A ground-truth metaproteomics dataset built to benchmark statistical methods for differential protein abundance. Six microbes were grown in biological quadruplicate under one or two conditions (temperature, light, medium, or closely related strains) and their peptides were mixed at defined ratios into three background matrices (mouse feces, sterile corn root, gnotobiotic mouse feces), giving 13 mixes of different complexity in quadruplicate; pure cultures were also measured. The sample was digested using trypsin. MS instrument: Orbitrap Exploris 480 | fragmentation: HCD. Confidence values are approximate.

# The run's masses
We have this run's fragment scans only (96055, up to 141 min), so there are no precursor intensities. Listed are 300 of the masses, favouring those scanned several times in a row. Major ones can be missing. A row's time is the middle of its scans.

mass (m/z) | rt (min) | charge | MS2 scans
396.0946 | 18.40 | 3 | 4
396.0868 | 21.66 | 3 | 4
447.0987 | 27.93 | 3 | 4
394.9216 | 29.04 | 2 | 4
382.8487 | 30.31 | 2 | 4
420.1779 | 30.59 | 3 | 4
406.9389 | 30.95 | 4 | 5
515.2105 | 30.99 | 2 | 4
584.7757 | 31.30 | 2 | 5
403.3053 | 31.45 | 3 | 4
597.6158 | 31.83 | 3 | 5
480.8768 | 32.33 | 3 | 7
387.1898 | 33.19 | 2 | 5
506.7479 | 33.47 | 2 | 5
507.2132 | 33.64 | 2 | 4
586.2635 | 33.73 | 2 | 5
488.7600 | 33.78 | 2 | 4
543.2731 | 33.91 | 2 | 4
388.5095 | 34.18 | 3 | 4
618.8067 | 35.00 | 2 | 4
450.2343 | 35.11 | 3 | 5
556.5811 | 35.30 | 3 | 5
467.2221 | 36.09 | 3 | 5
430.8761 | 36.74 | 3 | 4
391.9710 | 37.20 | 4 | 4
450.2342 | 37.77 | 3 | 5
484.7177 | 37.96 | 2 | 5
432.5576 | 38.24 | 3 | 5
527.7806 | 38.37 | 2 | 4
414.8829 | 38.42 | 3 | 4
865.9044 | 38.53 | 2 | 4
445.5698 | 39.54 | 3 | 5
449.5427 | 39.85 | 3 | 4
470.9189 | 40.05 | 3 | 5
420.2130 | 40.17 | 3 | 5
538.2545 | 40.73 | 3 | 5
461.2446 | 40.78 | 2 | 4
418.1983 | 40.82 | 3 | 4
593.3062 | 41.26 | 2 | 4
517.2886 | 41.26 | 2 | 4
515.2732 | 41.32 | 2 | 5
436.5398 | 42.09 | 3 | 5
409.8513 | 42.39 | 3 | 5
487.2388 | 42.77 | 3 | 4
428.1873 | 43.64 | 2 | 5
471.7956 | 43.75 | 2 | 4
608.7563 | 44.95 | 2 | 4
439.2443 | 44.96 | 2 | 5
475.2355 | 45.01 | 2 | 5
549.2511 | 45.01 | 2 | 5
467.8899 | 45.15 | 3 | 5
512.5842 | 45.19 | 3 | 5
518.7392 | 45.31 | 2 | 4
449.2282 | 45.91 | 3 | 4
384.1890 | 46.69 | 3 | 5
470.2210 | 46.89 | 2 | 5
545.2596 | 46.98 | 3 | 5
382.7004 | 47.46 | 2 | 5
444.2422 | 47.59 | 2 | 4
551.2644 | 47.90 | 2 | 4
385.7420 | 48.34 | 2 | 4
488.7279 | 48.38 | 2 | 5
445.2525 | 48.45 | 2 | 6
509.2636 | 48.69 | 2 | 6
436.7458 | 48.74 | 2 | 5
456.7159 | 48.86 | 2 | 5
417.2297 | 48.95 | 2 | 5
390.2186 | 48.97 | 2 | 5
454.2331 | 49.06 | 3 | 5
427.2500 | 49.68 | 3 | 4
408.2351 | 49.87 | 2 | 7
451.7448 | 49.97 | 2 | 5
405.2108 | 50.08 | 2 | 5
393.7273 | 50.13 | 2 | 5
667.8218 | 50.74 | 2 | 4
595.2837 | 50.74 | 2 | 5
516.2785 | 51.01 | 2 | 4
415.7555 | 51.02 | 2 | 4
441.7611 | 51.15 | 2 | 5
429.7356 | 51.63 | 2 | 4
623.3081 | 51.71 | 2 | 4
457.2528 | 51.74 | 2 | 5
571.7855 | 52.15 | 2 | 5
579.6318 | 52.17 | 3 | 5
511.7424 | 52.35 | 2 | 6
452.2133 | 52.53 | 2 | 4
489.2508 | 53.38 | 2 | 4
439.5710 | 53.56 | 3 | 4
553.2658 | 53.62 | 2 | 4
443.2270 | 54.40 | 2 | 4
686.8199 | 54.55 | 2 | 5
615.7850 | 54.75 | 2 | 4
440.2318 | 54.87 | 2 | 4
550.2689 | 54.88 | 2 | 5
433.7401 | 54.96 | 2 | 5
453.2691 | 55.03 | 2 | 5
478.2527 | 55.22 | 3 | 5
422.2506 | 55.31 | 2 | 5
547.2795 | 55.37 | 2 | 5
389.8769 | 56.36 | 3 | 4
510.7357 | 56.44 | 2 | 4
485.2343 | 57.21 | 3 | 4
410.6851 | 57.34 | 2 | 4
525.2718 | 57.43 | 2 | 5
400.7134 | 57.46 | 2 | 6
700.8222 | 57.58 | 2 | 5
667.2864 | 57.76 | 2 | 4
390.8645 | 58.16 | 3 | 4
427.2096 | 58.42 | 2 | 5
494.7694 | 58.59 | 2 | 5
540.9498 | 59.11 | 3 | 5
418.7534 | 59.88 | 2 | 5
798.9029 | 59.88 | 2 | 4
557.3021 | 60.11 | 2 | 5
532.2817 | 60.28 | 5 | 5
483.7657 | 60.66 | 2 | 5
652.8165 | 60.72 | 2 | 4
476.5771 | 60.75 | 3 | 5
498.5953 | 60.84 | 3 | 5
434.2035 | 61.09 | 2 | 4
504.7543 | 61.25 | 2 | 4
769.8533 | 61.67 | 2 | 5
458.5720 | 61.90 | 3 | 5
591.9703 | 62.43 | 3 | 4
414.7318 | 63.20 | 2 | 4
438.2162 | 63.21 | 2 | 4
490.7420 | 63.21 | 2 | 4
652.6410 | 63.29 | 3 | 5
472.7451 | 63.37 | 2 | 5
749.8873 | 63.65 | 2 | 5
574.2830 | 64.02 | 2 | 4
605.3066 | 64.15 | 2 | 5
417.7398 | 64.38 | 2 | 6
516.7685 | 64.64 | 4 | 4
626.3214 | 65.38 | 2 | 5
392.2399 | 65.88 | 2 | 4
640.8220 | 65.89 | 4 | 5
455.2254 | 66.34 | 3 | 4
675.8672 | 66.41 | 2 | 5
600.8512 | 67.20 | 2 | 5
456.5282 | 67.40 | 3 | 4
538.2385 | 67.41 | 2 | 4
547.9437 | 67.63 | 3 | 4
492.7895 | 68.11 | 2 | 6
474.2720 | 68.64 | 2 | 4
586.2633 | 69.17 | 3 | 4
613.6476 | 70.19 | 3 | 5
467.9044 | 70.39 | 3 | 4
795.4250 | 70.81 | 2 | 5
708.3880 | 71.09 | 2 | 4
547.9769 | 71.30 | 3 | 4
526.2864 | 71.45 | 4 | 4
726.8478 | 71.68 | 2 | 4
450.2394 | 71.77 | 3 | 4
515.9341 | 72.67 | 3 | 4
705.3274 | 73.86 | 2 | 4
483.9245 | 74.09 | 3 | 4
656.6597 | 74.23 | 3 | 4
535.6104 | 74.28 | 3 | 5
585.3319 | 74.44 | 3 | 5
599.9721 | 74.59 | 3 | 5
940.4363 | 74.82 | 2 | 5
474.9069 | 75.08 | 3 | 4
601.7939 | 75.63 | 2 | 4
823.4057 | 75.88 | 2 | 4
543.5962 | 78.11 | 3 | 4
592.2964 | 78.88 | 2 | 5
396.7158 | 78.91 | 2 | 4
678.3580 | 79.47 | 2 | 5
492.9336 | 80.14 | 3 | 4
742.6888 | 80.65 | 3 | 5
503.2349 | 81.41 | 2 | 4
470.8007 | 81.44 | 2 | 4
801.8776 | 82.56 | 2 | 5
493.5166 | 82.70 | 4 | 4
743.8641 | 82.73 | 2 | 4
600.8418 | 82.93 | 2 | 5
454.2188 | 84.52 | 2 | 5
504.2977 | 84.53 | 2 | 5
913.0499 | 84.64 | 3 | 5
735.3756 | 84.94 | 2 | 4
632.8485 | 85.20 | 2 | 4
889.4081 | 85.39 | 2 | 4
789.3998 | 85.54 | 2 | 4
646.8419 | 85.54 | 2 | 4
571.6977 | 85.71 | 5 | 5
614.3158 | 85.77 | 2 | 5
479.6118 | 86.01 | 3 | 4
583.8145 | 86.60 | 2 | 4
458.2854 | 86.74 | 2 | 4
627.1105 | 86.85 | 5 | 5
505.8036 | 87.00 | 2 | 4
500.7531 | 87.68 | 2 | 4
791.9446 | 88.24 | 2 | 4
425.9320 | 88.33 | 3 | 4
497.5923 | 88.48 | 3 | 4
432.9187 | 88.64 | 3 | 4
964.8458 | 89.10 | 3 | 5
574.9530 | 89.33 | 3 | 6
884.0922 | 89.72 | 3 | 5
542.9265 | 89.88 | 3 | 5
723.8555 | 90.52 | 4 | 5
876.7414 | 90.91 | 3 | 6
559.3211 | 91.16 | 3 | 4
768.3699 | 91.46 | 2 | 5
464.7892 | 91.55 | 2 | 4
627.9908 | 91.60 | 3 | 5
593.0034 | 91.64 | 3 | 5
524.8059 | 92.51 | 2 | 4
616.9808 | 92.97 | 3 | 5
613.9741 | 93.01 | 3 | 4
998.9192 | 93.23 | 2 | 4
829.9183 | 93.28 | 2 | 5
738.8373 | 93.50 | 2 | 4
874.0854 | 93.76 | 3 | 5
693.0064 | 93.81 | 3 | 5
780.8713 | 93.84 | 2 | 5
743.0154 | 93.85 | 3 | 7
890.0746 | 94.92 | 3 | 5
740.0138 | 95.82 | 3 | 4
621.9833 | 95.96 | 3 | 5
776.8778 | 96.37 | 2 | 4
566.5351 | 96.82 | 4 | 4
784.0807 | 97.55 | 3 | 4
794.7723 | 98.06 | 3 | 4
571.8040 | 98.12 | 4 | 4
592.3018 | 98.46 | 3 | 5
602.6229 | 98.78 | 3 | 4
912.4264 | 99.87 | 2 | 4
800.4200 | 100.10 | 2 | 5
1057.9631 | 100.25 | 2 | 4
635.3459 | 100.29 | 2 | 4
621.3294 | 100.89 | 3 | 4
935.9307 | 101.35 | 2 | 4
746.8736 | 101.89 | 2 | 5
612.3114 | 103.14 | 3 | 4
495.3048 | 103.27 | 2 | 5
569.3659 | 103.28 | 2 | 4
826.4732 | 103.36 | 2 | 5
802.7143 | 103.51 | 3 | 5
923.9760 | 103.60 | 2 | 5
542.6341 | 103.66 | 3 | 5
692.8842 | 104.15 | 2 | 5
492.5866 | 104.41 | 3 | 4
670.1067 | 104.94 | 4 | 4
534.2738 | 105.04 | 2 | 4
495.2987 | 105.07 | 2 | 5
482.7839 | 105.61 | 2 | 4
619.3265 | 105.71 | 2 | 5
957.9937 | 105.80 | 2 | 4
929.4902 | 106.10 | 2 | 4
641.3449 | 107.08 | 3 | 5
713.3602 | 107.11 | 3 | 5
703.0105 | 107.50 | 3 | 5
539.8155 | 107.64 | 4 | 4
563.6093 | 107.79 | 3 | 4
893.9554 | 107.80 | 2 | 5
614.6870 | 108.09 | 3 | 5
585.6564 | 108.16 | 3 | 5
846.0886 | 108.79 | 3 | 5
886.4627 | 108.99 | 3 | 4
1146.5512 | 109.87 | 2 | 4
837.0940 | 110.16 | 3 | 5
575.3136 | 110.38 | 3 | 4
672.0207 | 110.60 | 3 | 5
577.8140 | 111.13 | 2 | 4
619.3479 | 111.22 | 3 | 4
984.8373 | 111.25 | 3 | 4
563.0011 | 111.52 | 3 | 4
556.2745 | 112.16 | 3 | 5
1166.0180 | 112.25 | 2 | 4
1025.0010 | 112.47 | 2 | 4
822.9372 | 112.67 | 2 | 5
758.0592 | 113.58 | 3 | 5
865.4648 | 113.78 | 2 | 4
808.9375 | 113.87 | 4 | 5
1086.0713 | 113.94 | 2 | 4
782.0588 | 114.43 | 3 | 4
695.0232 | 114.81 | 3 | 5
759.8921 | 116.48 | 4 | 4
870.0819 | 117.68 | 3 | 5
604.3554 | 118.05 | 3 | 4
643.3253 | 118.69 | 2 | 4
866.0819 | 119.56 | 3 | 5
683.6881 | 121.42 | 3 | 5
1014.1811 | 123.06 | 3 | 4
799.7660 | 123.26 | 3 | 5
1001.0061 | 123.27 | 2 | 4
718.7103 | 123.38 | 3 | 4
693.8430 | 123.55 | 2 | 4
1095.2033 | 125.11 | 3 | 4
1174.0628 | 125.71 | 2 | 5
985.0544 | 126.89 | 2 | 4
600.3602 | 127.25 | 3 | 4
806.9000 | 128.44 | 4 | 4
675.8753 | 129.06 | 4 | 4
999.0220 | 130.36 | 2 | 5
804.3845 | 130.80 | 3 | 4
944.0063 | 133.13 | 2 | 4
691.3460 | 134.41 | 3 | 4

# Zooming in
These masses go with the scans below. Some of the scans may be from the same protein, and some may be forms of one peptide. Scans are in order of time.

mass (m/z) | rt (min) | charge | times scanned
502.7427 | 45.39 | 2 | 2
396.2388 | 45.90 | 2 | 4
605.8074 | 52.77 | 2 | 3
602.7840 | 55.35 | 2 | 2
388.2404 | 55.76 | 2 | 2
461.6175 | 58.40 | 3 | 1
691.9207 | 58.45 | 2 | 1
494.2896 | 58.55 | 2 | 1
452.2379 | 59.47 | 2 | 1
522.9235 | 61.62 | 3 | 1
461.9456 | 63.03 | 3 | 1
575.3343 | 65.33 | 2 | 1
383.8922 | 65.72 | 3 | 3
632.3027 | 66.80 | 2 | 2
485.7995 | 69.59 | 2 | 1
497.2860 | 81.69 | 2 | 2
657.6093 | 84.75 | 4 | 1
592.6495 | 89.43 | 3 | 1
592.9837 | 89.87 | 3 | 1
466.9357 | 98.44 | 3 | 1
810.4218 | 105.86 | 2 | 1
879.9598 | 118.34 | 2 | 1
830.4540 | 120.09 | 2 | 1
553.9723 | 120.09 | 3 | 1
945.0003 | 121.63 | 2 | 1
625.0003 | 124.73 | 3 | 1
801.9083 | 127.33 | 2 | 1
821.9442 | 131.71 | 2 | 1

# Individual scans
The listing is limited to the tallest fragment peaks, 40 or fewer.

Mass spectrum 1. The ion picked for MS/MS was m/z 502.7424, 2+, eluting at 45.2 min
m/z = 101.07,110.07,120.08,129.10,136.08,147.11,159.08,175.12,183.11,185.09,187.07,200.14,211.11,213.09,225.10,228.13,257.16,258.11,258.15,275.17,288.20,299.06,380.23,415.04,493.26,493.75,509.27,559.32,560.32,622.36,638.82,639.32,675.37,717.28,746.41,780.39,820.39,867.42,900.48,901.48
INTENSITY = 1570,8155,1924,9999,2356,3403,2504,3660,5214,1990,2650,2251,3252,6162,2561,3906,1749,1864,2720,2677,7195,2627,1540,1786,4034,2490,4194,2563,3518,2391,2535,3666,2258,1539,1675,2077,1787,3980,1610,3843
Peak labels: 110.07 -> immonium H, 136.08 -> immonium Y, 175.12 -> y(1), 225.10 -> b(2), 288.20 -> y(2), 780.39 -> y(6), 867.42 -> y(7)
Assignment: HSYVDDIR
Confidence: fairly confident
Could also be: none
Source protein: Methionine synthase (metH, A0A8G2IUG0, Rhizobium leguminosarum)

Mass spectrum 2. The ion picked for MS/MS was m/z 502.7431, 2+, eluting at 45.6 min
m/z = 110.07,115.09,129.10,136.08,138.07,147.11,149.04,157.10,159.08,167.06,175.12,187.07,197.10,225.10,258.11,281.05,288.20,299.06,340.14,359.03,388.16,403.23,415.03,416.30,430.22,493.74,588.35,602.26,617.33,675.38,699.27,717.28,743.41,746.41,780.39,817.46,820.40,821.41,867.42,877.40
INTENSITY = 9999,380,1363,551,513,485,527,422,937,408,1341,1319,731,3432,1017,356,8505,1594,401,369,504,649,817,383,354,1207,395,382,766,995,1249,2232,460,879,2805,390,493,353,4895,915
The same precursor as scan 1 and at about the same time. Recurring here: that scan's b(2), y(1), y(2), y(6) and y(7).
Peak labels: 110.07 -> immonium H, 136.08 -> immonium Y, 175.12 -> y(1), 197.10 -> a(2), 225.10 -> b(2), 288.20 -> y(2), 388.16 -> b(3), 403.23 -> y(3), 493.74 -> p-H2O²⁺, 602.26 -> b(5), 617.33 -> y(5), 699.27 -> b(6)-H2O, 717.28 -> b(6), 780.39 -> y(6), 867.42 -> y(7)
Assignment: HSYVDDIR
Confidence: confident
Could also be: none
Source protein: Methionine synthase (metH, A0A8G2IUG0, Rhizobium leguminosarum)

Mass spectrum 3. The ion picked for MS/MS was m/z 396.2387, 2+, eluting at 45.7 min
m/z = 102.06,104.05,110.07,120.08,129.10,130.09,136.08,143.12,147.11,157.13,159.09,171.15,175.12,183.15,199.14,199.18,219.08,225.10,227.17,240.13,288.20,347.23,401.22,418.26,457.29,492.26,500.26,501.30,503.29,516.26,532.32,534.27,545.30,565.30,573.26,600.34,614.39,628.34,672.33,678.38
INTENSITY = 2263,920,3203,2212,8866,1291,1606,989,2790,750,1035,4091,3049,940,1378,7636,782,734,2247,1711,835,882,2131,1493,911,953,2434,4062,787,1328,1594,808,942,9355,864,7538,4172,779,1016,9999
Peak labels: 104.05 -> immonium M, 129.10 -> y(1)-H2O, 130.09 -> y(1)-NH3, 147.11 -> y(1), 199.18 -> a(2), 227.17 -> b(2), 347.23 -> y(3), 418.26 -> y(4), 501.30 -> y(5)-CH4SO, 565.30 -> y(5), 614.39 -> y(6)-CH4SO, 678.38 -> y(6)
Assignment: ILM(+15.99)ATVK
Confidence: confident
Could also be: none
Source protein: Methionine synthase (metH, A0A8G2IUG0, Rhizobium leguminosarum)

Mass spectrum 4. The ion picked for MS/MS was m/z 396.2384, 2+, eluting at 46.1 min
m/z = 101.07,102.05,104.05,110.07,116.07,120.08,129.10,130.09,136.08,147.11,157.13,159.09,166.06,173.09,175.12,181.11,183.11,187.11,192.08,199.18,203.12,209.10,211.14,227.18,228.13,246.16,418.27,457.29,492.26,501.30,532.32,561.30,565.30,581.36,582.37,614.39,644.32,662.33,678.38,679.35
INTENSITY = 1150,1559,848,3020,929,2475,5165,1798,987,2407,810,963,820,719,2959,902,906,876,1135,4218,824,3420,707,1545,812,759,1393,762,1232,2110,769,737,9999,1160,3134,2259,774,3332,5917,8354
The same precursor as scan 3 and at about the same time. Shared peaks include scan 3's b(2), y(1), y(4), y(5) and y(6).
Peak labels: 104.05 -> immonium M, 129.10 -> y(1)-H2O, 130.09 -> y(1)-NH3, 147.11 -> y(1), 199.18 -> a(2), 227.18 -> b(2), 418.27 -> y(4), 501.30 -> y(5)-CH4SO, 565.30 -> y(5), 581.36 -> b(6)-CH4SO, 614.39 -> y(6)-CH4SO, 678.38 -> y(6)
Assignment: ILM(+15.99)ATVK
Confidence: confident
Could also be: none
Source protein: Methionine synthase (metH, A0A8G2IUG0, Rhizobium leguminosarum)

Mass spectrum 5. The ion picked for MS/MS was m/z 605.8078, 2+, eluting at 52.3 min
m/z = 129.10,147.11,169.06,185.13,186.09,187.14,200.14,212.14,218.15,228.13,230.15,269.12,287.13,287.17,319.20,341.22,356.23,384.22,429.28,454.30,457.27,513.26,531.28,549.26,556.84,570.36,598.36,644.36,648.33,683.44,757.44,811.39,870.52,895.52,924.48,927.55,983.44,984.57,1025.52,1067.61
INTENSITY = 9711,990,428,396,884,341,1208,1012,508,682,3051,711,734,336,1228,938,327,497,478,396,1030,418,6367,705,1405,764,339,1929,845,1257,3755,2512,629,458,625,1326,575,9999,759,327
Peak labels: 169.06 -> b(2)-NH3, 186.09 -> b(2), 269.12 -> b(3)-H2O, 287.13 -> b(3), 513.26 -> y(9)²⁺, 549.26 -> y(5), 648.33 -> y(6), 811.39 -> y(7), 924.48 -> y(8), 1025.52 -> y(9)
Assignment: GQTIYVTDASR
Confidence: fairly confident
Could also be: none
Source protein: Methionine synthase (metH, A0A8G2IUG0, Rhizobium leguminosarum)

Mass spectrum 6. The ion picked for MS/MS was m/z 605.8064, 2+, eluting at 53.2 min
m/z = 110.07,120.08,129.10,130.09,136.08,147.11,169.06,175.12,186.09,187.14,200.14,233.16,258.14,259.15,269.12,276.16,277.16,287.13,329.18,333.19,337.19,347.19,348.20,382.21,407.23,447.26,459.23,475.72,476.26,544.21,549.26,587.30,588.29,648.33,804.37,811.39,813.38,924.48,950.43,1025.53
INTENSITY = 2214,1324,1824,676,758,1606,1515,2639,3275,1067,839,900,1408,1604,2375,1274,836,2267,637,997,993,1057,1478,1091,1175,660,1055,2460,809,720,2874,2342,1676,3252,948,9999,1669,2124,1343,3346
Same precursor as scan 5. Recurring here: scan 5's b(2), b(3), y(5), y(6), y(7), y(8) and y(9).
Peak labels: 136.08 -> immonium Y, 169.06 -> b(2)-NH3, 175.12 -> y(1), 186.09 -> b(2), 269.12 -> b(3)-H2O, 287.13 -> b(3), 333.19 -> y(3), 382.21 -> b(4)-H2O, 549.26 -> y(5), 648.33 -> y(6), 811.39 -> y(7), 924.48 -> y(8), 1025.53 -> y(9)
Assignment: GQTIYVTDASR
Confidence: confident
Could also be: none
Source protein: Methionine synthase (metH, A0A8G2IUG0, Rhizobium leguminosarum)
Probable second peptide in the scan: LFHDYQPYK, charge 2, m/z 605.80; its peaks: 147.11 -> y(1), 407.23 -> y(3), 804.37 -> b(6), 813.38 -> y(6), 950.43 -> y(7)

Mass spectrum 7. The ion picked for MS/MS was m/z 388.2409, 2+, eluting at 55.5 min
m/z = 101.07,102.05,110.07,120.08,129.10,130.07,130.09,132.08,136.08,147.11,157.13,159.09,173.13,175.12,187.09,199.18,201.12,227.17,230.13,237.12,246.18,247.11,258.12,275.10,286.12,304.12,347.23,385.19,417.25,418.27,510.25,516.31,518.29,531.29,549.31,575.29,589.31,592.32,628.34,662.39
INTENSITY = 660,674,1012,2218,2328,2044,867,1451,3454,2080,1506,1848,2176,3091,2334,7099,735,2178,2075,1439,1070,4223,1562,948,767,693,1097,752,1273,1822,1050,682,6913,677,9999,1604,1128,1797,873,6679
Relative to scan 4, this peptide measures about 16.00 Da lighter. Recurring here: that scan's b(2), y(1) and y(4). Moved by the same mass: that scan's y(5) to 549.31, y(6) to 662.39.
Peak labels: 129.10 -> y(1)-H2O, 130.09 -> y(1)-NH3, 147.11 -> y(1), 199.18 -> a(2), 201.12 -> y(4)-NH3²⁺, 227.17 -> b(2), 246.18 -> y(2), 347.23 -> y(3), 418.27 -> y(4), 531.29 -> y(5)-H2O, 549.31 -> y(5), 662.39 -> y(6)
Assignment: ILMATVK
Confidence: confident
Could also be: none
Source protein: Methionine synthase (metH, A0A8G2IUG0, Rhizobium leguminosarum)

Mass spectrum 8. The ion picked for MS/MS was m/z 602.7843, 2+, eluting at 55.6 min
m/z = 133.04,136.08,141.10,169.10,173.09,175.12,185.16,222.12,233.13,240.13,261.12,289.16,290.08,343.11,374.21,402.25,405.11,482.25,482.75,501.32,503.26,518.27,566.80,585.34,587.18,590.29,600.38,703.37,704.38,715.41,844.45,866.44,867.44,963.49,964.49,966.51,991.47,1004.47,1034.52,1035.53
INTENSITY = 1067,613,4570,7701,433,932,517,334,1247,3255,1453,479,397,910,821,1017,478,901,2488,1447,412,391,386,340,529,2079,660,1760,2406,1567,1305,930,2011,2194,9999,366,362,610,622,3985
Peak labels: 133.04 -> immonium C(cam), 173.09 -> a(2), 175.12 -> y(1), 289.16 -> y(2), 343.11 -> b(3)-H2O, 402.25 -> y(3), 501.32 -> y(4), 587.18 -> b(5)-H2O, 600.38 -> y(5), 715.41 -> y(6), 844.45 -> y(7)
Assignment: EAC(+57.02)EDVVLNR
Confidence: confident
Could also be: none
Source protein: Methionine synthase (metH, A0A8G2IUG0, Rhizobium leguminosarum)
Probable second peptide in the scan: APAPYLSEAQR, charge 2, m/z 601.81; its peaks: 169.10 -> b(2), 240.13 -> b(3), 503.26 -> y(4), 590.29 -> y(5), 703.37 -> y(6), 866.44 -> y(7), 963.49 -> y(8), 1034.52 -> y(9)

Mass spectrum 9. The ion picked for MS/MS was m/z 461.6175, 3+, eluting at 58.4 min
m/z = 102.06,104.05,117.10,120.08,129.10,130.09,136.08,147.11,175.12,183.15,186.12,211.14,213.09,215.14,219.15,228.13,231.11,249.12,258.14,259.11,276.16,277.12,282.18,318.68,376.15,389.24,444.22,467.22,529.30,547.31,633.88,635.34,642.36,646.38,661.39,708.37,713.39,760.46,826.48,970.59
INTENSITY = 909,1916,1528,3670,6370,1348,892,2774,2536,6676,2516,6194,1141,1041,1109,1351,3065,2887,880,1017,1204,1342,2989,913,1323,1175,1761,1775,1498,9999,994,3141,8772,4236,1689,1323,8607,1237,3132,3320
Peak labels: 129.10 -> y(1)-H2O, 130.09 -> y(1)-NH3, 147.11 -> y(1), 228.13 -> b(2), 633.88 -> y(12)-NH3²⁺, 661.39 -> y(6), 760.46 -> y(7), 970.59 -> y(9)
Assignment: VQGKPIVNSISLK
Confidence: fairly confident
Could also be: none
Source protein: Methionine synthase (metH, A0A8G2IUG0, Rhizobium leguminosarum)

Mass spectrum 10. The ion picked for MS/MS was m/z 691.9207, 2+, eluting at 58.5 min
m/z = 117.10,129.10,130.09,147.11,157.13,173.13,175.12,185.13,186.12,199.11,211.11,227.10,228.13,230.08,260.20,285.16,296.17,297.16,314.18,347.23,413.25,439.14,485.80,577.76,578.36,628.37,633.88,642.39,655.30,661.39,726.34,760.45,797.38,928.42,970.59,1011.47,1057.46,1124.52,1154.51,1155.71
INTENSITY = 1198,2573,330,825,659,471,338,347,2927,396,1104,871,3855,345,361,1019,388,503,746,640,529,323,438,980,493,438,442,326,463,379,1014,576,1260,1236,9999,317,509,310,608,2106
Same neutral mass as scan 9, in a different charge state and at about the same time. Shared peaks include scan 9's b(2), y(1), y(6), y(7) and y(9).
Peak labels: 129.10 -> y(1)-H2O, 130.09 -> y(1)-NH3, 147.11 -> y(1), 186.12 -> GK internal, 211.11 -> b(2)-NH3, 228.13 -> b(2), 260.20 -> y(2), 285.16 -> b(3), 314.18 -> QGK internal, 347.23 -> y(3), 413.25 -> b(4), 485.80 -> y(9)²⁺, 578.36 -> y(11)²⁺, 633.88 -> y(12)-NH3²⁺, 642.39 -> y(12)²⁺, 661.39 -> y(6), 760.45 -> y(7), 970.59 -> y(9), 1155.71 -> y(11)
Assignment: VQGKPIVNSISLK
Confidence: confident
Could also be: none
Source protein: Methionine synthase (metH, A0A8G2IUG0, Rhizobium leguminosarum)
Probable second peptide in the scan: DNPEMAAEYTSR, charge 2, m/z 692.30; its peaks: 175.12 -> y(1), 230.08 -> b(2), 655.30 -> y(5), 726.34 -> y(6), 797.38 -> y(7), 928.42 -> y(8), 1057.46 -> y(9), 1154.51 -> y(10)

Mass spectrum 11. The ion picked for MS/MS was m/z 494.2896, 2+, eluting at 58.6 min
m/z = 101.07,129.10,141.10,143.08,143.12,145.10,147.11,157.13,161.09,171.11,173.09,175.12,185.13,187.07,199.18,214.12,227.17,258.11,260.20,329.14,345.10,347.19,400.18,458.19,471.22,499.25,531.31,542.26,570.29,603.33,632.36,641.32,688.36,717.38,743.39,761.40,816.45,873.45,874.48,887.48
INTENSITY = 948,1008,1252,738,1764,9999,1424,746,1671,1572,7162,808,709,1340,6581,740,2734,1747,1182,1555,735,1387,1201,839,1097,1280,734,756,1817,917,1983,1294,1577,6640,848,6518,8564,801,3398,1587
Peak labels: 129.10 -> y(1)-H2O, 147.11 -> y(1), 199.18 -> a(2), 227.17 -> b(2), 347.19 -> y(3), 531.31 -> y(5), 632.36 -> y(6), 743.39 -> y(7)-H2O, 761.40 -> y(7), 874.48 -> y(8)
Assignment: ILETAIAEK
Confidence: confident
Could also be: none
Source protein: Methionine synthase (metH, A0A8G2IUG0, Rhizobium leguminosarum)
Probable second peptide in the scan: TAVNDDILK, charge 2, m/z 494.77; its peaks: 173.09 -> b(2), 260.20 -> y(2), 603.33 -> y(5), 717.38 -> y(6), 816.45 -> y(7), 887.48 -> y(8)

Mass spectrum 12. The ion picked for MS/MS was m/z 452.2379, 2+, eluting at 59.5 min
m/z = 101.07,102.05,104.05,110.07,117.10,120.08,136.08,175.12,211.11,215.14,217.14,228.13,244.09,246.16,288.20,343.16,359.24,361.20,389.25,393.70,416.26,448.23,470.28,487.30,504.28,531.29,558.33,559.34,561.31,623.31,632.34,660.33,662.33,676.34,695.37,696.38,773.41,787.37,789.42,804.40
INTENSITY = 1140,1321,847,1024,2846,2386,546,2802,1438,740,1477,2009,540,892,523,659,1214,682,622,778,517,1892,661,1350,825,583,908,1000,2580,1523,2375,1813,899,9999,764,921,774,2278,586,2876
Peak labels: 101.07 -> immonium Q, 175.12 -> y(1), 211.11 -> b(2)-NH3, 228.13 -> b(2), 244.09 -> QD internal, 343.16 -> b(3), 361.20 -> y(2), 393.70 -> y(6)-H2O²⁺, 448.23 -> y(3), 561.31 -> y(4), 676.34 -> y(5), 787.37 -> y(6)-NH3, 804.40 -> y(6)
Assignment: VQDLSWR
Confidence: confident
Could also be: none
Source protein: Methionine synthase (metH, A0A8G2IUG0, Rhizobium leguminosarum)
Probable second peptide in the scan: LTHTIEVAQIAR, charge 3, m/z 451.26; its peaks: 215.14 -> b(2), 246.16 -> y(2), 359.24 -> y(3), 487.30 -> y(4), 558.33 -> y(5), 695.37 -> b(6)

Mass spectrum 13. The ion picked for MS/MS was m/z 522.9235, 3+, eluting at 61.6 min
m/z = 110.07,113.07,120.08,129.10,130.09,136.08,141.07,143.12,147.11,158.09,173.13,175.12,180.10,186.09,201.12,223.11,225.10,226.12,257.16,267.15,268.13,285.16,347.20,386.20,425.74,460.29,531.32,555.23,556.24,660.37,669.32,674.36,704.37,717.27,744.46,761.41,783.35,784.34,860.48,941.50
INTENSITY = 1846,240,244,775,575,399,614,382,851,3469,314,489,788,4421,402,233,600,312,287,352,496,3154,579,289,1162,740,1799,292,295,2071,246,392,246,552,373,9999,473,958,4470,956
Peak labels: 110.07 -> immonium H, 129.10 -> y(1)-H2O, 130.09 -> y(1)-NH3, 136.08 -> immonium Y, 147.11 -> y(1), 201.12 -> y(2)-NH3, 225.10 -> b(2), 425.74 -> y(7)²⁺, 717.27 -> b(6)
Assignment: HSYVDDIRAEYAK
Confidence: fairly confident
Could also be: none
Source protein: Methionine synthase (metH, A0A8G2IUG0, Rhizobium leguminosarum)

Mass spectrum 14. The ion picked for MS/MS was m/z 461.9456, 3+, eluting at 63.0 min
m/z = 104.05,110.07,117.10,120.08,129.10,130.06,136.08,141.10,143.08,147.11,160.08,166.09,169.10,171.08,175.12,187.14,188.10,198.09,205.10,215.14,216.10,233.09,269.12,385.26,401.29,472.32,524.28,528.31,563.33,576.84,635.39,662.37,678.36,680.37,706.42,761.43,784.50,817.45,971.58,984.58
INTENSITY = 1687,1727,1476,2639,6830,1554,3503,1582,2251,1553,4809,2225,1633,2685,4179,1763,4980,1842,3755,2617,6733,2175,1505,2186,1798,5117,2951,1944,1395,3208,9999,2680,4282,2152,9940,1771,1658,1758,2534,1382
Relative to scan 9, the neutral mass is about 0.98 Da heavier. The peaks in common include scan 9's y(1). Shifted by that mass: that scan's y(6) to 662.37, y(7) to 761.43, y(9) to 971.58.
Peak labels: 129.10 -> y(1)-H2O, 147.11 -> y(1), 662.37 -> y(6), 761.43 -> y(7), 971.58 -> y(9)
Assignment: VQGKPIVN(+0.98)SISLK
Confidence: leaning
Could also be: none
Source protein: Methionine synthase (metH, A0A8G2IUG0, Rhizobium leguminosarum), if the peptide is right

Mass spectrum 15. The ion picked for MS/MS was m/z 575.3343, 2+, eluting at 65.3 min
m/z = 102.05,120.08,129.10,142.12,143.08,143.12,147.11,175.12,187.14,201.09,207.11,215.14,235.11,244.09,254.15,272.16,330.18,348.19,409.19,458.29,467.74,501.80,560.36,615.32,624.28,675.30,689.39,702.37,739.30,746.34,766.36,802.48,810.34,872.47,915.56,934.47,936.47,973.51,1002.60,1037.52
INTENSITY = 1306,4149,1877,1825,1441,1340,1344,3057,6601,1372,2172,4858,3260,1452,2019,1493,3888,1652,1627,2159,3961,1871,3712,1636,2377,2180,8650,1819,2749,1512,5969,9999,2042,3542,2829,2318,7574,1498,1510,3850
Peak labels: 102.05 -> immonium E, 120.08 -> immonium F, 175.12 -> y(1), 207.11 -> a(2), 235.11 -> b(2), 330.18 -> b(3)-H2O, 348.19 -> b(3), 458.29 -> y(8)²⁺, 501.80 -> y(9)²⁺, 689.39 -> y(6), 802.48 -> y(7), 915.56 -> y(8), 1002.60 -> y(9)
Assignment: FSIIESGLKR
Confidence: confident
Could also be: none
Source protein: Methionine synthase (metH, A0A8G2IUG0, Rhizobium leguminosarum)
Probable second peptide in the scan: ITGITEEIM(+15.99)K, charge 2, m/z 575.80; its peaks: 147.11 -> y(1), 215.14 -> b(2), 272.16 -> b(3), 766.36 -> y(6), 936.47 -> y(8), 1037.52 -> y(9)

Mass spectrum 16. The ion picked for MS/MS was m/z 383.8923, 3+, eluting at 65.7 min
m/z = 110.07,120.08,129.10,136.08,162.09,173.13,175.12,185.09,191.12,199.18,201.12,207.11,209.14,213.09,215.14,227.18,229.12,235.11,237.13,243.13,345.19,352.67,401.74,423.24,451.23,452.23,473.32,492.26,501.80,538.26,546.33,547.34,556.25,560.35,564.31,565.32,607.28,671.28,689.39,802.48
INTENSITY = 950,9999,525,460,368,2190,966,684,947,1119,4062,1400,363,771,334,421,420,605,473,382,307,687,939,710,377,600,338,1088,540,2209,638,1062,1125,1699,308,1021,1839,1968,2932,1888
Same neutral mass as scan 15, in a different charge state and at about the same time. Shared peaks include that scan's b(2), y(1), y(6), y(7) and y(9)²⁺.
Peak labels: 120.08 -> immonium F, 173.13 -> SI-CO internal, 175.12 -> y(1), 199.18 -> II-CO internal, 201.12 -> SI internal, 207.11 -> a(2), 215.14 -> IE-CO internal, 227.18 -> II internal, 235.11 -> b(2), 243.13 -> IE internal, 401.74 -> y(7)²⁺, 473.32 -> y(4), 501.80 -> y(9)²⁺, 560.35 -> y(5), 689.39 -> y(6), 802.48 -> y(7)
Assignment: FSIIESGLKR
Confidence: confident
Could also be: none
Source protein: Methionine synthase (metH, A0A8G2IUG0, Rhizobium leguminosarum)

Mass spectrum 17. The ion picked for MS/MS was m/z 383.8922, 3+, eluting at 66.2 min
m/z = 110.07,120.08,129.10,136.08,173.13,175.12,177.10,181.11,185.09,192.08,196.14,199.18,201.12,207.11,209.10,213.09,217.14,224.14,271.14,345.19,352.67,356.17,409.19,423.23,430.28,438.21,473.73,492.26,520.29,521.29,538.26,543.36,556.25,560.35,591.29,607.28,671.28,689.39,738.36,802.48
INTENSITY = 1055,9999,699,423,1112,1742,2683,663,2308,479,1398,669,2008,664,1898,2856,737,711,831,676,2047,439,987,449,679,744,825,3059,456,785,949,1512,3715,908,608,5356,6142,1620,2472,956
The same precursor as scan 16. The peaks in common include that scan's y(1), y(5), y(6) and y(7).
Peak labels: 120.08 -> immonium F, 175.12 -> y(1), 207.11 -> a(2), 560.35 -> y(5), 689.39 -> y(6), 802.48 -> y(7)
Assignment: FSIIESGLKR
Confidence: fairly confident
Could also be: none
Source protein: Methionine synthase (metH, A0A8G2IUG0, Rhizobium leguminosarum)

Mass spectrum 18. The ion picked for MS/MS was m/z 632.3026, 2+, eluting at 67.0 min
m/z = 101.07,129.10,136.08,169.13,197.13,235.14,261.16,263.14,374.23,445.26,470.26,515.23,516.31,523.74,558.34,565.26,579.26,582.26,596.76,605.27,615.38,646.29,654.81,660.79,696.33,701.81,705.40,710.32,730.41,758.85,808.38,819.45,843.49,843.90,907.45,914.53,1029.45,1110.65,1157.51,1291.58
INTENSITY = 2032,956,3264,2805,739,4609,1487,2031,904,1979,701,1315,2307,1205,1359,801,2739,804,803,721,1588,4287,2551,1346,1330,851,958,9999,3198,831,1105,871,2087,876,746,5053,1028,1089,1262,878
Peak labels: 101.07 -> immonium Q, 558.34 -> y(5), 705.40 -> y(6), 819.45 -> y(7)
Assignment: EGEENFLAQAR
Confidence: fairly confident
Could also be: none
Source protein: Methionine synthase (metH, A0A8G2IUG0, Rhizobium leguminosarum)
Probable second peptide in the scan: VYAGSNHPHEAQQPVALDVAALNK, charge 4, m/z 633.08; its peaks: 261.16 -> y(2), 263.14 -> b(2), 516.31 -> y(5), 615.38 -> y(6), 730.41 -> y(7), 843.49 -> y(8), 914.53 -> y(9), 1110.65 -> y(11), 1291.58 -> b(12)

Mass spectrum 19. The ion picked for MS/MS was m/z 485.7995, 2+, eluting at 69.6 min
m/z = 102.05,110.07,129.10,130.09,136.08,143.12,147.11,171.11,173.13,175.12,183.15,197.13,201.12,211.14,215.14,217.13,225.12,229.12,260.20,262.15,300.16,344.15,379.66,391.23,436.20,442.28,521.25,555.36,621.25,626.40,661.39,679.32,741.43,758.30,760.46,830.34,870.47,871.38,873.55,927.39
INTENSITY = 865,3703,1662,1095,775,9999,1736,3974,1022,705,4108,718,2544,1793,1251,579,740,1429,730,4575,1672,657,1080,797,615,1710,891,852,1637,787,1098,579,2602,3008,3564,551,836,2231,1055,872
Compared with scan 10, this peptide measures about 412.24 Da lighter. Recurring here: scan 10's y(1), y(2), y(6) and y(7).
Peak labels: 129.10 -> y(1)-H2O, 130.09 -> y(1)-NH3, 147.11 -> y(1), 183.15 -> a(2), 211.14 -> b(2), 260.20 -> y(2), 661.39 -> y(6), 760.46 -> y(7)
Assignment: PIVNSISLK
Confidence: confident
Could also be: none
Source protein: Methionine synthase (metH, A0A8G2IUG0, Rhizobium leguminosarum)

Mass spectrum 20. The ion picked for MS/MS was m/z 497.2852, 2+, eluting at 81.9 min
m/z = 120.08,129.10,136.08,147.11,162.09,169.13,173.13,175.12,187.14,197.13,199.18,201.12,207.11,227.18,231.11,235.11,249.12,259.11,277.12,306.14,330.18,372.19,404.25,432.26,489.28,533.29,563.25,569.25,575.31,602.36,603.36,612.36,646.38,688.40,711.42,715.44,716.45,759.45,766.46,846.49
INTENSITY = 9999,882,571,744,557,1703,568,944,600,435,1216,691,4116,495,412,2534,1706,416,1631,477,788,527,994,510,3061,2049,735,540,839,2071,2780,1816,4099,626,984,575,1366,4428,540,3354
Relative to scan 15, this peptide measures about 156.10 Da lighter. Recurring here: scan 15's b(2). Shifted by that mass: scan 15's y(6) to 533.29 (y(5) here), y(7) to 646.38 (y(6) here), y(8) to 759.45 (y(7) here), y(9) to 846.49 (y(8) here).
Peak labels: 120.08 -> immonium F, 129.10 -> y(1)-H2O, 147.11 -> y(1), 173.13 -> SI-CO internal, 199.18 -> II-CO internal, 201.12 -> SI internal, 207.11 -> a(2), 227.18 -> II internal, 235.11 -> b(2), 330.18 -> b(3)-H2O, 404.25 -> y(4), 533.29 -> y(5), 646.38 -> y(6), 759.45 -> y(7), 846.49 -> y(8)
Assignment: FSIIESGLK
Confidence: confident
Could also be: none
Source protein: Methionine synthase (metH, A0A8G2IUG0, Rhizobium leguminosarum)
Probable second peptide in the scan: EFILGGVTR, charge 2, m/z 496.28; its peaks: 175.12 -> y(1), 277.12 -> b(2), 432.26 -> y(4), 489.28 -> y(5), 602.36 -> y(6), 715.44 -> y(7)

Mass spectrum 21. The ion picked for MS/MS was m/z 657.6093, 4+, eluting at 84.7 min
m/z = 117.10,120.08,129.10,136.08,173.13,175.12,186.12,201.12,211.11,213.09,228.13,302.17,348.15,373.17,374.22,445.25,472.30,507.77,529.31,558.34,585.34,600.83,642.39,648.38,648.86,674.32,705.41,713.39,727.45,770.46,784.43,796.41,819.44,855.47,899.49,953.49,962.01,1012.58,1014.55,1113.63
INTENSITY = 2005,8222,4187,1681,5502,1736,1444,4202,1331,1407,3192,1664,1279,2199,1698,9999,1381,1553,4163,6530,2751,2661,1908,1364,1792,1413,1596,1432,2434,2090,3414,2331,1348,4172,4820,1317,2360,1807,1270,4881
Compared with scan 18, this peptide measures about 1363.82 Da heavier. Shared peaks include that scan's y(5), y(6) and y(7).
Peak labels: 120.08 -> immonium F, 175.12 -> y(1), 211.11 -> b(2)-NH3, 228.13 -> b(2), 445.25 -> y(4), 558.34 -> y(5), 600.83 -> y(22)⁴⁺, 705.41 -> y(6), 796.41 -> y(14)²⁺, 819.44 -> y(7), 953.49 -> y(17)²⁺, 962.01 -> b(18)²⁺
Assignment: VQGKPIVNSISLKEGEENFLAQAR
Confidence: fairly confident
Could also be: none
Source protein: Methionine synthase (metH, A0A8G2IUG0, Rhizobium leguminosarum)
Probable second peptide in the scan: EAFLAAQPELAR, charge 2, m/z 658.36; its peaks: 348.15 -> b(3), 585.34 -> y(5), 713.39 -> y(6), 784.43 -> y(7), 855.47 -> y(8)

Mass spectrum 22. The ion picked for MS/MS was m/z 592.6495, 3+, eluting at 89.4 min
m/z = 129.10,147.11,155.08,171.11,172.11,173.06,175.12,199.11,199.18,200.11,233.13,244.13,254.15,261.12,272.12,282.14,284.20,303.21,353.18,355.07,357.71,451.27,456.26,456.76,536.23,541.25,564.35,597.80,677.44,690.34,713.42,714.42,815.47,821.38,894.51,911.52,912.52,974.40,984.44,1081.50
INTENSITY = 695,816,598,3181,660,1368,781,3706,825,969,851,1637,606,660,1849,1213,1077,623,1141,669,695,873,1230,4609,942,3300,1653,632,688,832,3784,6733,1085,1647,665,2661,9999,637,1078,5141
Peak labels: 172.11 -> a(2), 175.12 -> y(1), 282.14 -> b(3)-NH3, 284.20 -> AVL internal, 303.21 -> y(2), 353.18 -> b(4)-NH3, 451.27 -> b(5)-H2O, 541.25 -> y(8)²⁺, 564.35 -> b(6)-H2O, 597.80 -> y(9)²⁺, 677.44 -> b(7)-H2O, 690.34 -> y(5), 821.38 -> y(6), 984.44 -> y(7), 1081.50 -> y(8)
Assignment: QAVAVLLPYMEEEKR
Confidence: confident
Could also be: none
Source protein: Methionine synthase (metH, A0A8G2IUG0, Rhizobium leguminosarum)

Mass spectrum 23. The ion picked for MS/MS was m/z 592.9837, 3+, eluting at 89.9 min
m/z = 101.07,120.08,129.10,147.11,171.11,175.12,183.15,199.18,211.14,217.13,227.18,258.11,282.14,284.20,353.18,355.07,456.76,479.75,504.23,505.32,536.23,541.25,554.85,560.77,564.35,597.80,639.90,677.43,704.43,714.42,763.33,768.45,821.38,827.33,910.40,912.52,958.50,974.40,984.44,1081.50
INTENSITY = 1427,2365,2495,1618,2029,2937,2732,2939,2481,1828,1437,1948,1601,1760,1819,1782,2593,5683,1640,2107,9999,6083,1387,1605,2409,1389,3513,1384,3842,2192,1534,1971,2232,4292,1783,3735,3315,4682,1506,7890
Peak labels: 101.07 -> a(1), 175.12 -> y(1), 282.14 -> b(3)-NH3, 284.20 -> AVL internal, 353.18 -> b(4)-NH3, 541.25 -> y(8)²⁺, 564.35 -> b(6)-H2O, 597.80 -> y(9)²⁺, 677.43 -> b(7)-H2O, 821.38 -> y(6), 984.44 -> y(7), 1081.50 -> y(8)
Assignment: QAVAVLLPYMEEEKR as its M+1 isotope
Confidence: fairly confident
Could also be: none
Source protein: Methionine synthase (metH, A0A8G2IUG0, Rhizobium leguminosarum)

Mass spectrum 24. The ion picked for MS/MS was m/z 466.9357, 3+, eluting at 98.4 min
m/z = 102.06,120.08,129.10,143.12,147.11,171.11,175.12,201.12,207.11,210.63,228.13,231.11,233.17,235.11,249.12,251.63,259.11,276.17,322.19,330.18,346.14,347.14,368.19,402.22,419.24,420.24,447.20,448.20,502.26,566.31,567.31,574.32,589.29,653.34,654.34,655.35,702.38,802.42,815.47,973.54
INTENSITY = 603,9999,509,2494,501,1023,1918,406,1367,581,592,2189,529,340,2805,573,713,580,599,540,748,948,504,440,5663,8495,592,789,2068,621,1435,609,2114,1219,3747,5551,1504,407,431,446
Peak labels: 102.06 -> immonium E, 143.12 -> a(2), 171.11 -> b(2), 175.12 -> y(1), 228.13 -> b(3), 251.63 -> y(4)²⁺, 276.17 -> y(2), 502.26 -> y(4), 589.29 -> y(5), 702.38 -> y(6), 815.47 -> y(7), 973.54 -> y(9)
Assignment: AVGVVSALLSPETR
Confidence: confident
Could also be: none
Source protein: Methionine synthase (metH, A0A8G2IUG0, Rhizobium leguminosarum)

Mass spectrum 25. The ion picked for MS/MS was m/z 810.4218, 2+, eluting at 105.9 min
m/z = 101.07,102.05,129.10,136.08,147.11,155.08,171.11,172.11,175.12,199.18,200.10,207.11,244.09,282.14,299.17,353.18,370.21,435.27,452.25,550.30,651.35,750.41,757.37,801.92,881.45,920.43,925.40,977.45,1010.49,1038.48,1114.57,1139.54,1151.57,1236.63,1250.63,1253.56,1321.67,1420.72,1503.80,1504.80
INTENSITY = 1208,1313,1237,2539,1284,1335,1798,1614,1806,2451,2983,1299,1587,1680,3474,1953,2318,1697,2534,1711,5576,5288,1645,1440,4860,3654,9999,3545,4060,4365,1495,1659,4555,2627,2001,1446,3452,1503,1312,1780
Peak labels: 101.07 -> a(1), 102.05 -> immonium E, 129.10 -> y(1)-H2O, 136.08 -> immonium Y, 147.11 -> y(1), 171.11 -> AV internal, 172.11 -> a(2), 200.10 -> b(2), 282.14 -> b(3)-NH3, 299.17 -> b(3), 353.18 -> b(4)-NH3, 370.21 -> b(4), 452.25 -> b(5)-NH3, 925.40 -> y(7), 1038.48 -> y(8), 1151.57 -> y(9), 1250.63 -> y(10), 1321.67 -> y(11)
Assignment: QAVAVLLPYMEEEK
Confidence: confident
Could also be: none
Source protein: Methionine synthase (metH, A0A8G2IUG0, Rhizobium leguminosarum)
Probable second peptide in the scan: QDRPM(+15.99)LYGPTNEEMVTDIFR, charge 3, m/z 810.04; its peaks: 175.12 -> y(1), 244.09 -> b(2), 435.27 -> y(3), 550.30 -> y(4), 651.35 -> y(5), 750.41 -> y(6), 757.37 -> b(6), 881.45 -> y(7), 920.43 -> b(7), 977.45 -> b(8), 1010.49 -> y(8), 1139.54 -> y(9)

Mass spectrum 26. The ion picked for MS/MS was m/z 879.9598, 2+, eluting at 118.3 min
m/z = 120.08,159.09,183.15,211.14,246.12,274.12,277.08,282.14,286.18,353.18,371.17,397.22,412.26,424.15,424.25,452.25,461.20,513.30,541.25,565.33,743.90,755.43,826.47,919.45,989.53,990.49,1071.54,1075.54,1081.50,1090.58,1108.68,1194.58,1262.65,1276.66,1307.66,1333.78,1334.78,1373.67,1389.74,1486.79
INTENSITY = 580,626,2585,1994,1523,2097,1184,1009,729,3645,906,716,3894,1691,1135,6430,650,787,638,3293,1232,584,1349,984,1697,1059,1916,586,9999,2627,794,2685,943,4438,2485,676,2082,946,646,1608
Peak labels: 183.15 -> LP-CO internal, 211.14 -> LP internal, 282.14 -> b(3), 353.18 -> b(4), 424.15 -> YME internal, 424.25 -> a(5), 452.25 -> b(5), 541.25 -> y(8)²⁺, 565.33 -> b(6), 1081.50 -> y(8), 1194.58 -> y(9), 1307.66 -> y(10)
Assignment: (-17.03)-QAVAVLLPYMEEEKR
Confidence: fairly confident
Could also be: none
Source protein: Methionine synthase (metH, A0A8G2IUG0, Rhizobium leguminosarum)

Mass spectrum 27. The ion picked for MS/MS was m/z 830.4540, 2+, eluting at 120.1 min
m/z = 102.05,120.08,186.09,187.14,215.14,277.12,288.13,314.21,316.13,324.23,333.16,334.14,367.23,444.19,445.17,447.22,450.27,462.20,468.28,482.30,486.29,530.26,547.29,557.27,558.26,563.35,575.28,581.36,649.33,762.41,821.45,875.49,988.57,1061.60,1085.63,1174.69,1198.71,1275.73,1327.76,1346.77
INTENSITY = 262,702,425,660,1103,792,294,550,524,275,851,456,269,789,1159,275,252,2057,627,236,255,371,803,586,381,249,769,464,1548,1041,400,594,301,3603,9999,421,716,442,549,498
Peak labels: 102.05 -> immonium E, 120.08 -> immonium F, 186.09 -> b(2), 277.12 -> FE internal, 316.13 -> b(3)-NH3, 324.23 -> IPL internal, 333.16 -> b(3), 334.14 -> GFE internal, 444.19 -> b(4)-H2O, 445.17 -> b(4)-NH3, 447.22 -> y(4)-NH3, 462.20 -> b(4), 547.29 -> a(5), 557.27 -> b(5)-H2O, 558.26 -> b(5)-NH3, 575.28 -> b(5), 649.33 -> y(7), 762.41 -> y(8), 821.45 -> p-H2O²⁺, 875.49 -> y(9), 988.57 -> y(10), 1085.63 -> y(11), 1198.71 -> y(12), 1327.76 -> y(13)
Assignment: QGFEIPLLIGGATTSR
Confidence: confident
Could also be: none
Source protein: Methionine synthase (metH, A0A8G2IUG0, Rhizobium leguminosarum)
Probable second peptide in the scan: TLVATLPVYLNALSGK, charge 2, m/z 830.49; its peaks: 215.14 -> b(2), 314.21 -> b(3), 486.29 -> b(5), 1061.60 -> y(10), 1174.69 -> y(11), 1275.73 -> y(12), 1346.77 -> y(13)

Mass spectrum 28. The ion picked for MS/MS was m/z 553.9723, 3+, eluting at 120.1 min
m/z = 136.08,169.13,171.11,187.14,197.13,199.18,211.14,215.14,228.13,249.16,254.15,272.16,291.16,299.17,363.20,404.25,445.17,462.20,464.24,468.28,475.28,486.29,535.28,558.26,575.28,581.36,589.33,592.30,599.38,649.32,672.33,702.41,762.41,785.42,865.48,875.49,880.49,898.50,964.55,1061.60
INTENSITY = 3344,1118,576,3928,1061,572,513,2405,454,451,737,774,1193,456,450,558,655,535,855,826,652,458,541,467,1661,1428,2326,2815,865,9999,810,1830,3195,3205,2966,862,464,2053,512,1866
Same neutral mass as scan 27, in a different charge state and at about the same time. Shared peaks include scan 27's b(4), b(5), y(7), y(8) and y(9).
Peak labels: 171.11 -> IG internal, 211.14 -> IP internal, 228.13 -> IGG internal, 299.17 -> IGGA internal, 363.20 -> y(3), 445.17 -> b(4)-NH3, 462.20 -> b(4), 464.24 -> y(4), 535.28 -> y(5), 575.28 -> b(5), 592.30 -> y(6), 649.32 -> y(7), 672.33 -> b(6), 762.41 -> y(8), 785.42 -> b(7), 875.49 -> y(9), 880.49 -> b(8)-H2O, 898.50 -> b(8)
Assignment: QGFEIPLLIGGATTSR
Confidence: confident
Could also be: none
Source protein: Methionine synthase (metH, A0A8G2IUG0, Rhizobium leguminosarum)
Probable second peptide in the scan: TLVATLPVYLNALSGK, charge 3, m/z 553.99; its peaks: 215.14 -> b(2), 291.16 -> y(3), 404.25 -> y(4), 475.28 -> y(5), 486.29 -> b(5), 589.33 -> y(6), 599.38 -> b(6), 702.41 -> y(7), 865.48 -> y(8), 964.55 -> y(9), 1061.60 -> y(10)

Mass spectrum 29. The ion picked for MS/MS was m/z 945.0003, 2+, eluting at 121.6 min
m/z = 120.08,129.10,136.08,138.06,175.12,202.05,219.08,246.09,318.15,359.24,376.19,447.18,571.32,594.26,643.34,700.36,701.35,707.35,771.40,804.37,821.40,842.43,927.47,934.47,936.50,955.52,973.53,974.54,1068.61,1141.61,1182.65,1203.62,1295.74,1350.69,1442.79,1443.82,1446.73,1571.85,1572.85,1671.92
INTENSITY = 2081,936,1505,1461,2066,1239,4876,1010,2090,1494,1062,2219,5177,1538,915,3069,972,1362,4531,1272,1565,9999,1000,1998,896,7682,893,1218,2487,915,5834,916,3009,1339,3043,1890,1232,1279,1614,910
Peak labels: 120.08 -> immonium F, 175.12 -> y(1), 219.08 -> b(2), 318.15 -> b(3), 359.24 -> y(3), 447.18 -> b(4), 571.32 -> y(5), 594.26 -> b(5), 643.34 -> b(6)-CH4SO, 700.36 -> y(6), 707.35 -> b(6), 771.40 -> y(7), 804.37 -> b(7)-NH3, 821.40 -> b(7), 842.43 -> y(8), 934.47 -> b(8), 936.50 -> p-NH3²⁺, 955.52 -> y(9), 1068.61 -> y(10), 1182.65 -> y(11), 1295.74 -> y(12), 1442.79 -> y(13), 1571.85 -> y(14), 1572.85 -> y(14)+i
Assignment: AM(+15.99)VEFLNLIAAEPDIAR
Confidence: confident
Could also be: none
Source protein: Methionine synthase (metH, A0A8G2IUG0, Rhizobium leguminosarum)

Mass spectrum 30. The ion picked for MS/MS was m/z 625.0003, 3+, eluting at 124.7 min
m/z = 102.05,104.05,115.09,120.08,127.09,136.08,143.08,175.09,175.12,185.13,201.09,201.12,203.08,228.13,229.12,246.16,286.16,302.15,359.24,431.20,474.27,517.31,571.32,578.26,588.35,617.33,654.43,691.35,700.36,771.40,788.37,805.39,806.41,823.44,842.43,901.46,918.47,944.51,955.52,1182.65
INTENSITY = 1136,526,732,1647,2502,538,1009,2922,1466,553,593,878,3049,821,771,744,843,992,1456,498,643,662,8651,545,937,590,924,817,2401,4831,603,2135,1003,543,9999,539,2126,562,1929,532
Compared with scan 29, the neutral mass is about 16.01 Da lighter. Recurring here: scan 29's y(1), y(3), y(5), y(6), y(7), y(8), y(9) and y(11). Moved by the same mass: scan 29's b(5) to 578.26, b(6) to 691.35, b(7) to 805.39, b(8) to 918.47.
Peak labels: 102.05 -> immonium E, 104.05 -> immonium M, 115.09 -> AA-CO internal, 120.08 -> immonium F, 143.08 -> AA internal, 175.09 -> a(2), 175.12 -> y(1), 185.13 -> IA internal, 201.09 -> AE internal, 201.12 -> VE-CO internal, 203.08 -> b(2), 228.13 -> LN internal, 229.12 -> VE internal, 246.16 -> y(2), 286.16 -> y(5)²⁺, 302.15 -> b(3), 359.24 -> y(3), 431.20 -> b(4), 474.27 -> y(4), 571.32 -> y(5), 578.26 -> b(5), 691.35 -> b(6), 700.36 -> y(6), 771.40 -> y(7), 788.37 -> b(7)-NH3, 805.39 -> b(7), 842.43 -> y(8), 918.47 -> b(8), 955.52 -> y(9), 1182.65 -> y(11)
Assignment: AMVEFLNLIAAEPDIAR
Confidence: confident
Could also be: none
Source protein: Methionine synthase (metH, A0A8G2IUG0, Rhizobium leguminosarum)

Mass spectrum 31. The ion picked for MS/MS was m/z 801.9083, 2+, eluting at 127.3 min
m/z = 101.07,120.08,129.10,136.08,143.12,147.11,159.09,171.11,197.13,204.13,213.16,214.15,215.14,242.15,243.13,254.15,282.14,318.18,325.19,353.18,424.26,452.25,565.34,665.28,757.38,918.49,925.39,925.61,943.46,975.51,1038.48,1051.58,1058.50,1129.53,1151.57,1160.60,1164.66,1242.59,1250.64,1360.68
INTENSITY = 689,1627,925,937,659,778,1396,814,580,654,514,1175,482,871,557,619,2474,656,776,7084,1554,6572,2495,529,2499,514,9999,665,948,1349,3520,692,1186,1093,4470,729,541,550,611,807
Against scan 25, this peptide measures about 17.03 Da lighter. Recurring here: scan 25's y(1), y(7), y(8), y(9) and y(10). Shifted by that mass: that scan's b(3) to 282.14, b(4) to 353.18.
Peak labels: 101.07 -> immonium Q, 129.10 -> y(1)-H2O, 136.08 -> immonium Y, 143.12 -> AV-CO internal, 147.11 -> y(1), 171.11 -> AV internal, 213.16 -> VL internal, 242.15 -> AVA internal, 254.15 -> a(3), 282.14 -> b(3), 325.19 -> a(4), 353.18 -> b(4), 424.26 -> a(5), 452.25 -> b(5), 565.34 -> b(6), 665.28 -> y(5), 925.39 -> y(7), 1038.48 -> y(8), 1051.58 -> b(10)-H2O, 1151.57 -> y(9), 1250.64 -> y(10)
Assignment: (-17.03)-QAVAVLLPYMEEEK
Confidence: confident
Could also be: none
Source protein: Methionine synthase (metH, A0A8G2IUG0, Rhizobium leguminosarum)
Probable second peptide in the scan: VGSVSPGPVISALLADWPEENLR, charge 3, m/z 802.76; its peaks: 757.38 -> y(6), 943.46 -> y(7), 1129.53 -> y(9), 1164.66 -> b(13)

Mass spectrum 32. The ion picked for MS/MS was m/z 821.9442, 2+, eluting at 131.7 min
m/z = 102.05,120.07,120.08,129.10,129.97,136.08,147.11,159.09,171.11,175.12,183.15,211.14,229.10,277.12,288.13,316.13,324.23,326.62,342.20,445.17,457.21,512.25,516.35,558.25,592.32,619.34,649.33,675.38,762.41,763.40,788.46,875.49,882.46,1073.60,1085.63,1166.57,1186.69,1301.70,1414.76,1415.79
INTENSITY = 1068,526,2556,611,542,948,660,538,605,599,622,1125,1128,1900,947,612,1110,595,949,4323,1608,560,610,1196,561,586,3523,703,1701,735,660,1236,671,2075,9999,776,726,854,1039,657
Compared with scan 27, the neutral mass is about 17.02 Da lighter. The peaks in common include scan 27's y(7), y(8), y(9) and y(11). Shifted by that mass: scan 27's b(3) to 316.13, b(4) to 445.17, b(5) to 558.25.
Peak labels: 102.05 -> immonium E, 120.08 -> immonium F, 171.11 -> IG internal, 175.12 -> y(1), 183.15 -> IP-CO internal, 211.14 -> IP internal, 277.12 -> FE internal, 288.13 -> a(3), 316.13 -> b(3), 324.23 -> IPL internal, 445.17 -> b(4), 558.25 -> b(5), 649.33 -> y(7), 762.41 -> y(8), 875.49 -> y(9), 1085.63 -> y(11)
Assignment: (-17.03)-QGFEIPLLIGGATTSR
Confidence: confident
Could also be: none
Source protein: Methionine synthase (metH, A0A8G2IUG0, Rhizobium leguminosarum)

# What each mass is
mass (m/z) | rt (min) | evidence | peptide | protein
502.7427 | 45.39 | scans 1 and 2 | HSYVDDIR | metH
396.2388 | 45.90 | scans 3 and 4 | ILM(+15.99)ATVK | metH
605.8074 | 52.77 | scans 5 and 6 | GQTIYVTDASR | metH
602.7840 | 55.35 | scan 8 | EAC(+57.02)EDVVLNR | metH
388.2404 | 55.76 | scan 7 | ILMATVK | metH
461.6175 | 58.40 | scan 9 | VQGKPIVNSISLK | metH
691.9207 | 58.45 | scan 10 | VQGKPIVNSISLK | metH
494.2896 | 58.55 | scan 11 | ILETAIAEK | metH
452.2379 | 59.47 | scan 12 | VQDLSWR | metH
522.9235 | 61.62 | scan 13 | HSYVDDIRAEYAK | metH
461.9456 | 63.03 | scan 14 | VQGKPIVN(+0.98)SISLK (uncertain) | metH, if the peptide is right
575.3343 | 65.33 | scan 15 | FSIIESGLKR | metH
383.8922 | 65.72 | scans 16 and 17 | FSIIESGLKR | metH
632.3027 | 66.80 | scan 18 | EGEENFLAQAR | metH
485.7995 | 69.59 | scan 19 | PIVNSISLK | metH
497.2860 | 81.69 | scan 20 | FSIIESGLK | metH
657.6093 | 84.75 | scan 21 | VQGKPIVNSISLKEGEENFLAQAR | metH
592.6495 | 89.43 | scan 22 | QAVAVLLPYMEEEKR | metH
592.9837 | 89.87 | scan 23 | QAVAVLLPYMEEEKR as its M+1 isotope | metH
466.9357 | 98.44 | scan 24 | AVGVVSALLSPETR | metH
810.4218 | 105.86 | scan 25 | QAVAVLLPYMEEEK | metH
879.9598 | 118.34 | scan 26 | (-17.03)-QAVAVLLPYMEEEKR | metH
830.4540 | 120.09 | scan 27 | QGFEIPLLIGGATTSR | metH
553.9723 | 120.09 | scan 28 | QGFEIPLLIGGATTSR | metH
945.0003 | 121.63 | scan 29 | AM(+15.99)VEFLNLIAAEPDIAR | metH
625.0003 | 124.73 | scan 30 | AMVEFLNLIAAEPDIAR | metH
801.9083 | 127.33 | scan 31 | (-17.03)-QAVAVLLPYMEEEK | metH
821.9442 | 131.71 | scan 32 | (-17.03)-QGFEIPLLIGGATTSR | metH

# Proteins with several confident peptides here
- Scans 1, 2, 3, 4, 5, 6, 7, 8, 9, 10, 11, 12, 13, 15, 16, 17, 18, 19, 20, 21, 22, 23, 24, 25, 26, 27, 28, 29, 30, 31 and 32: 18 peptides of Methionine synthase (metH, A0A8G2IUG0, Rhizobium leguminosarum). These scans cover residues 425-441, 451-484, 627-636, 661-667, 739-753, 766-772, 806-814, 841-856 and 870-907 of its 1257 residues. Scan 14 may belong here too.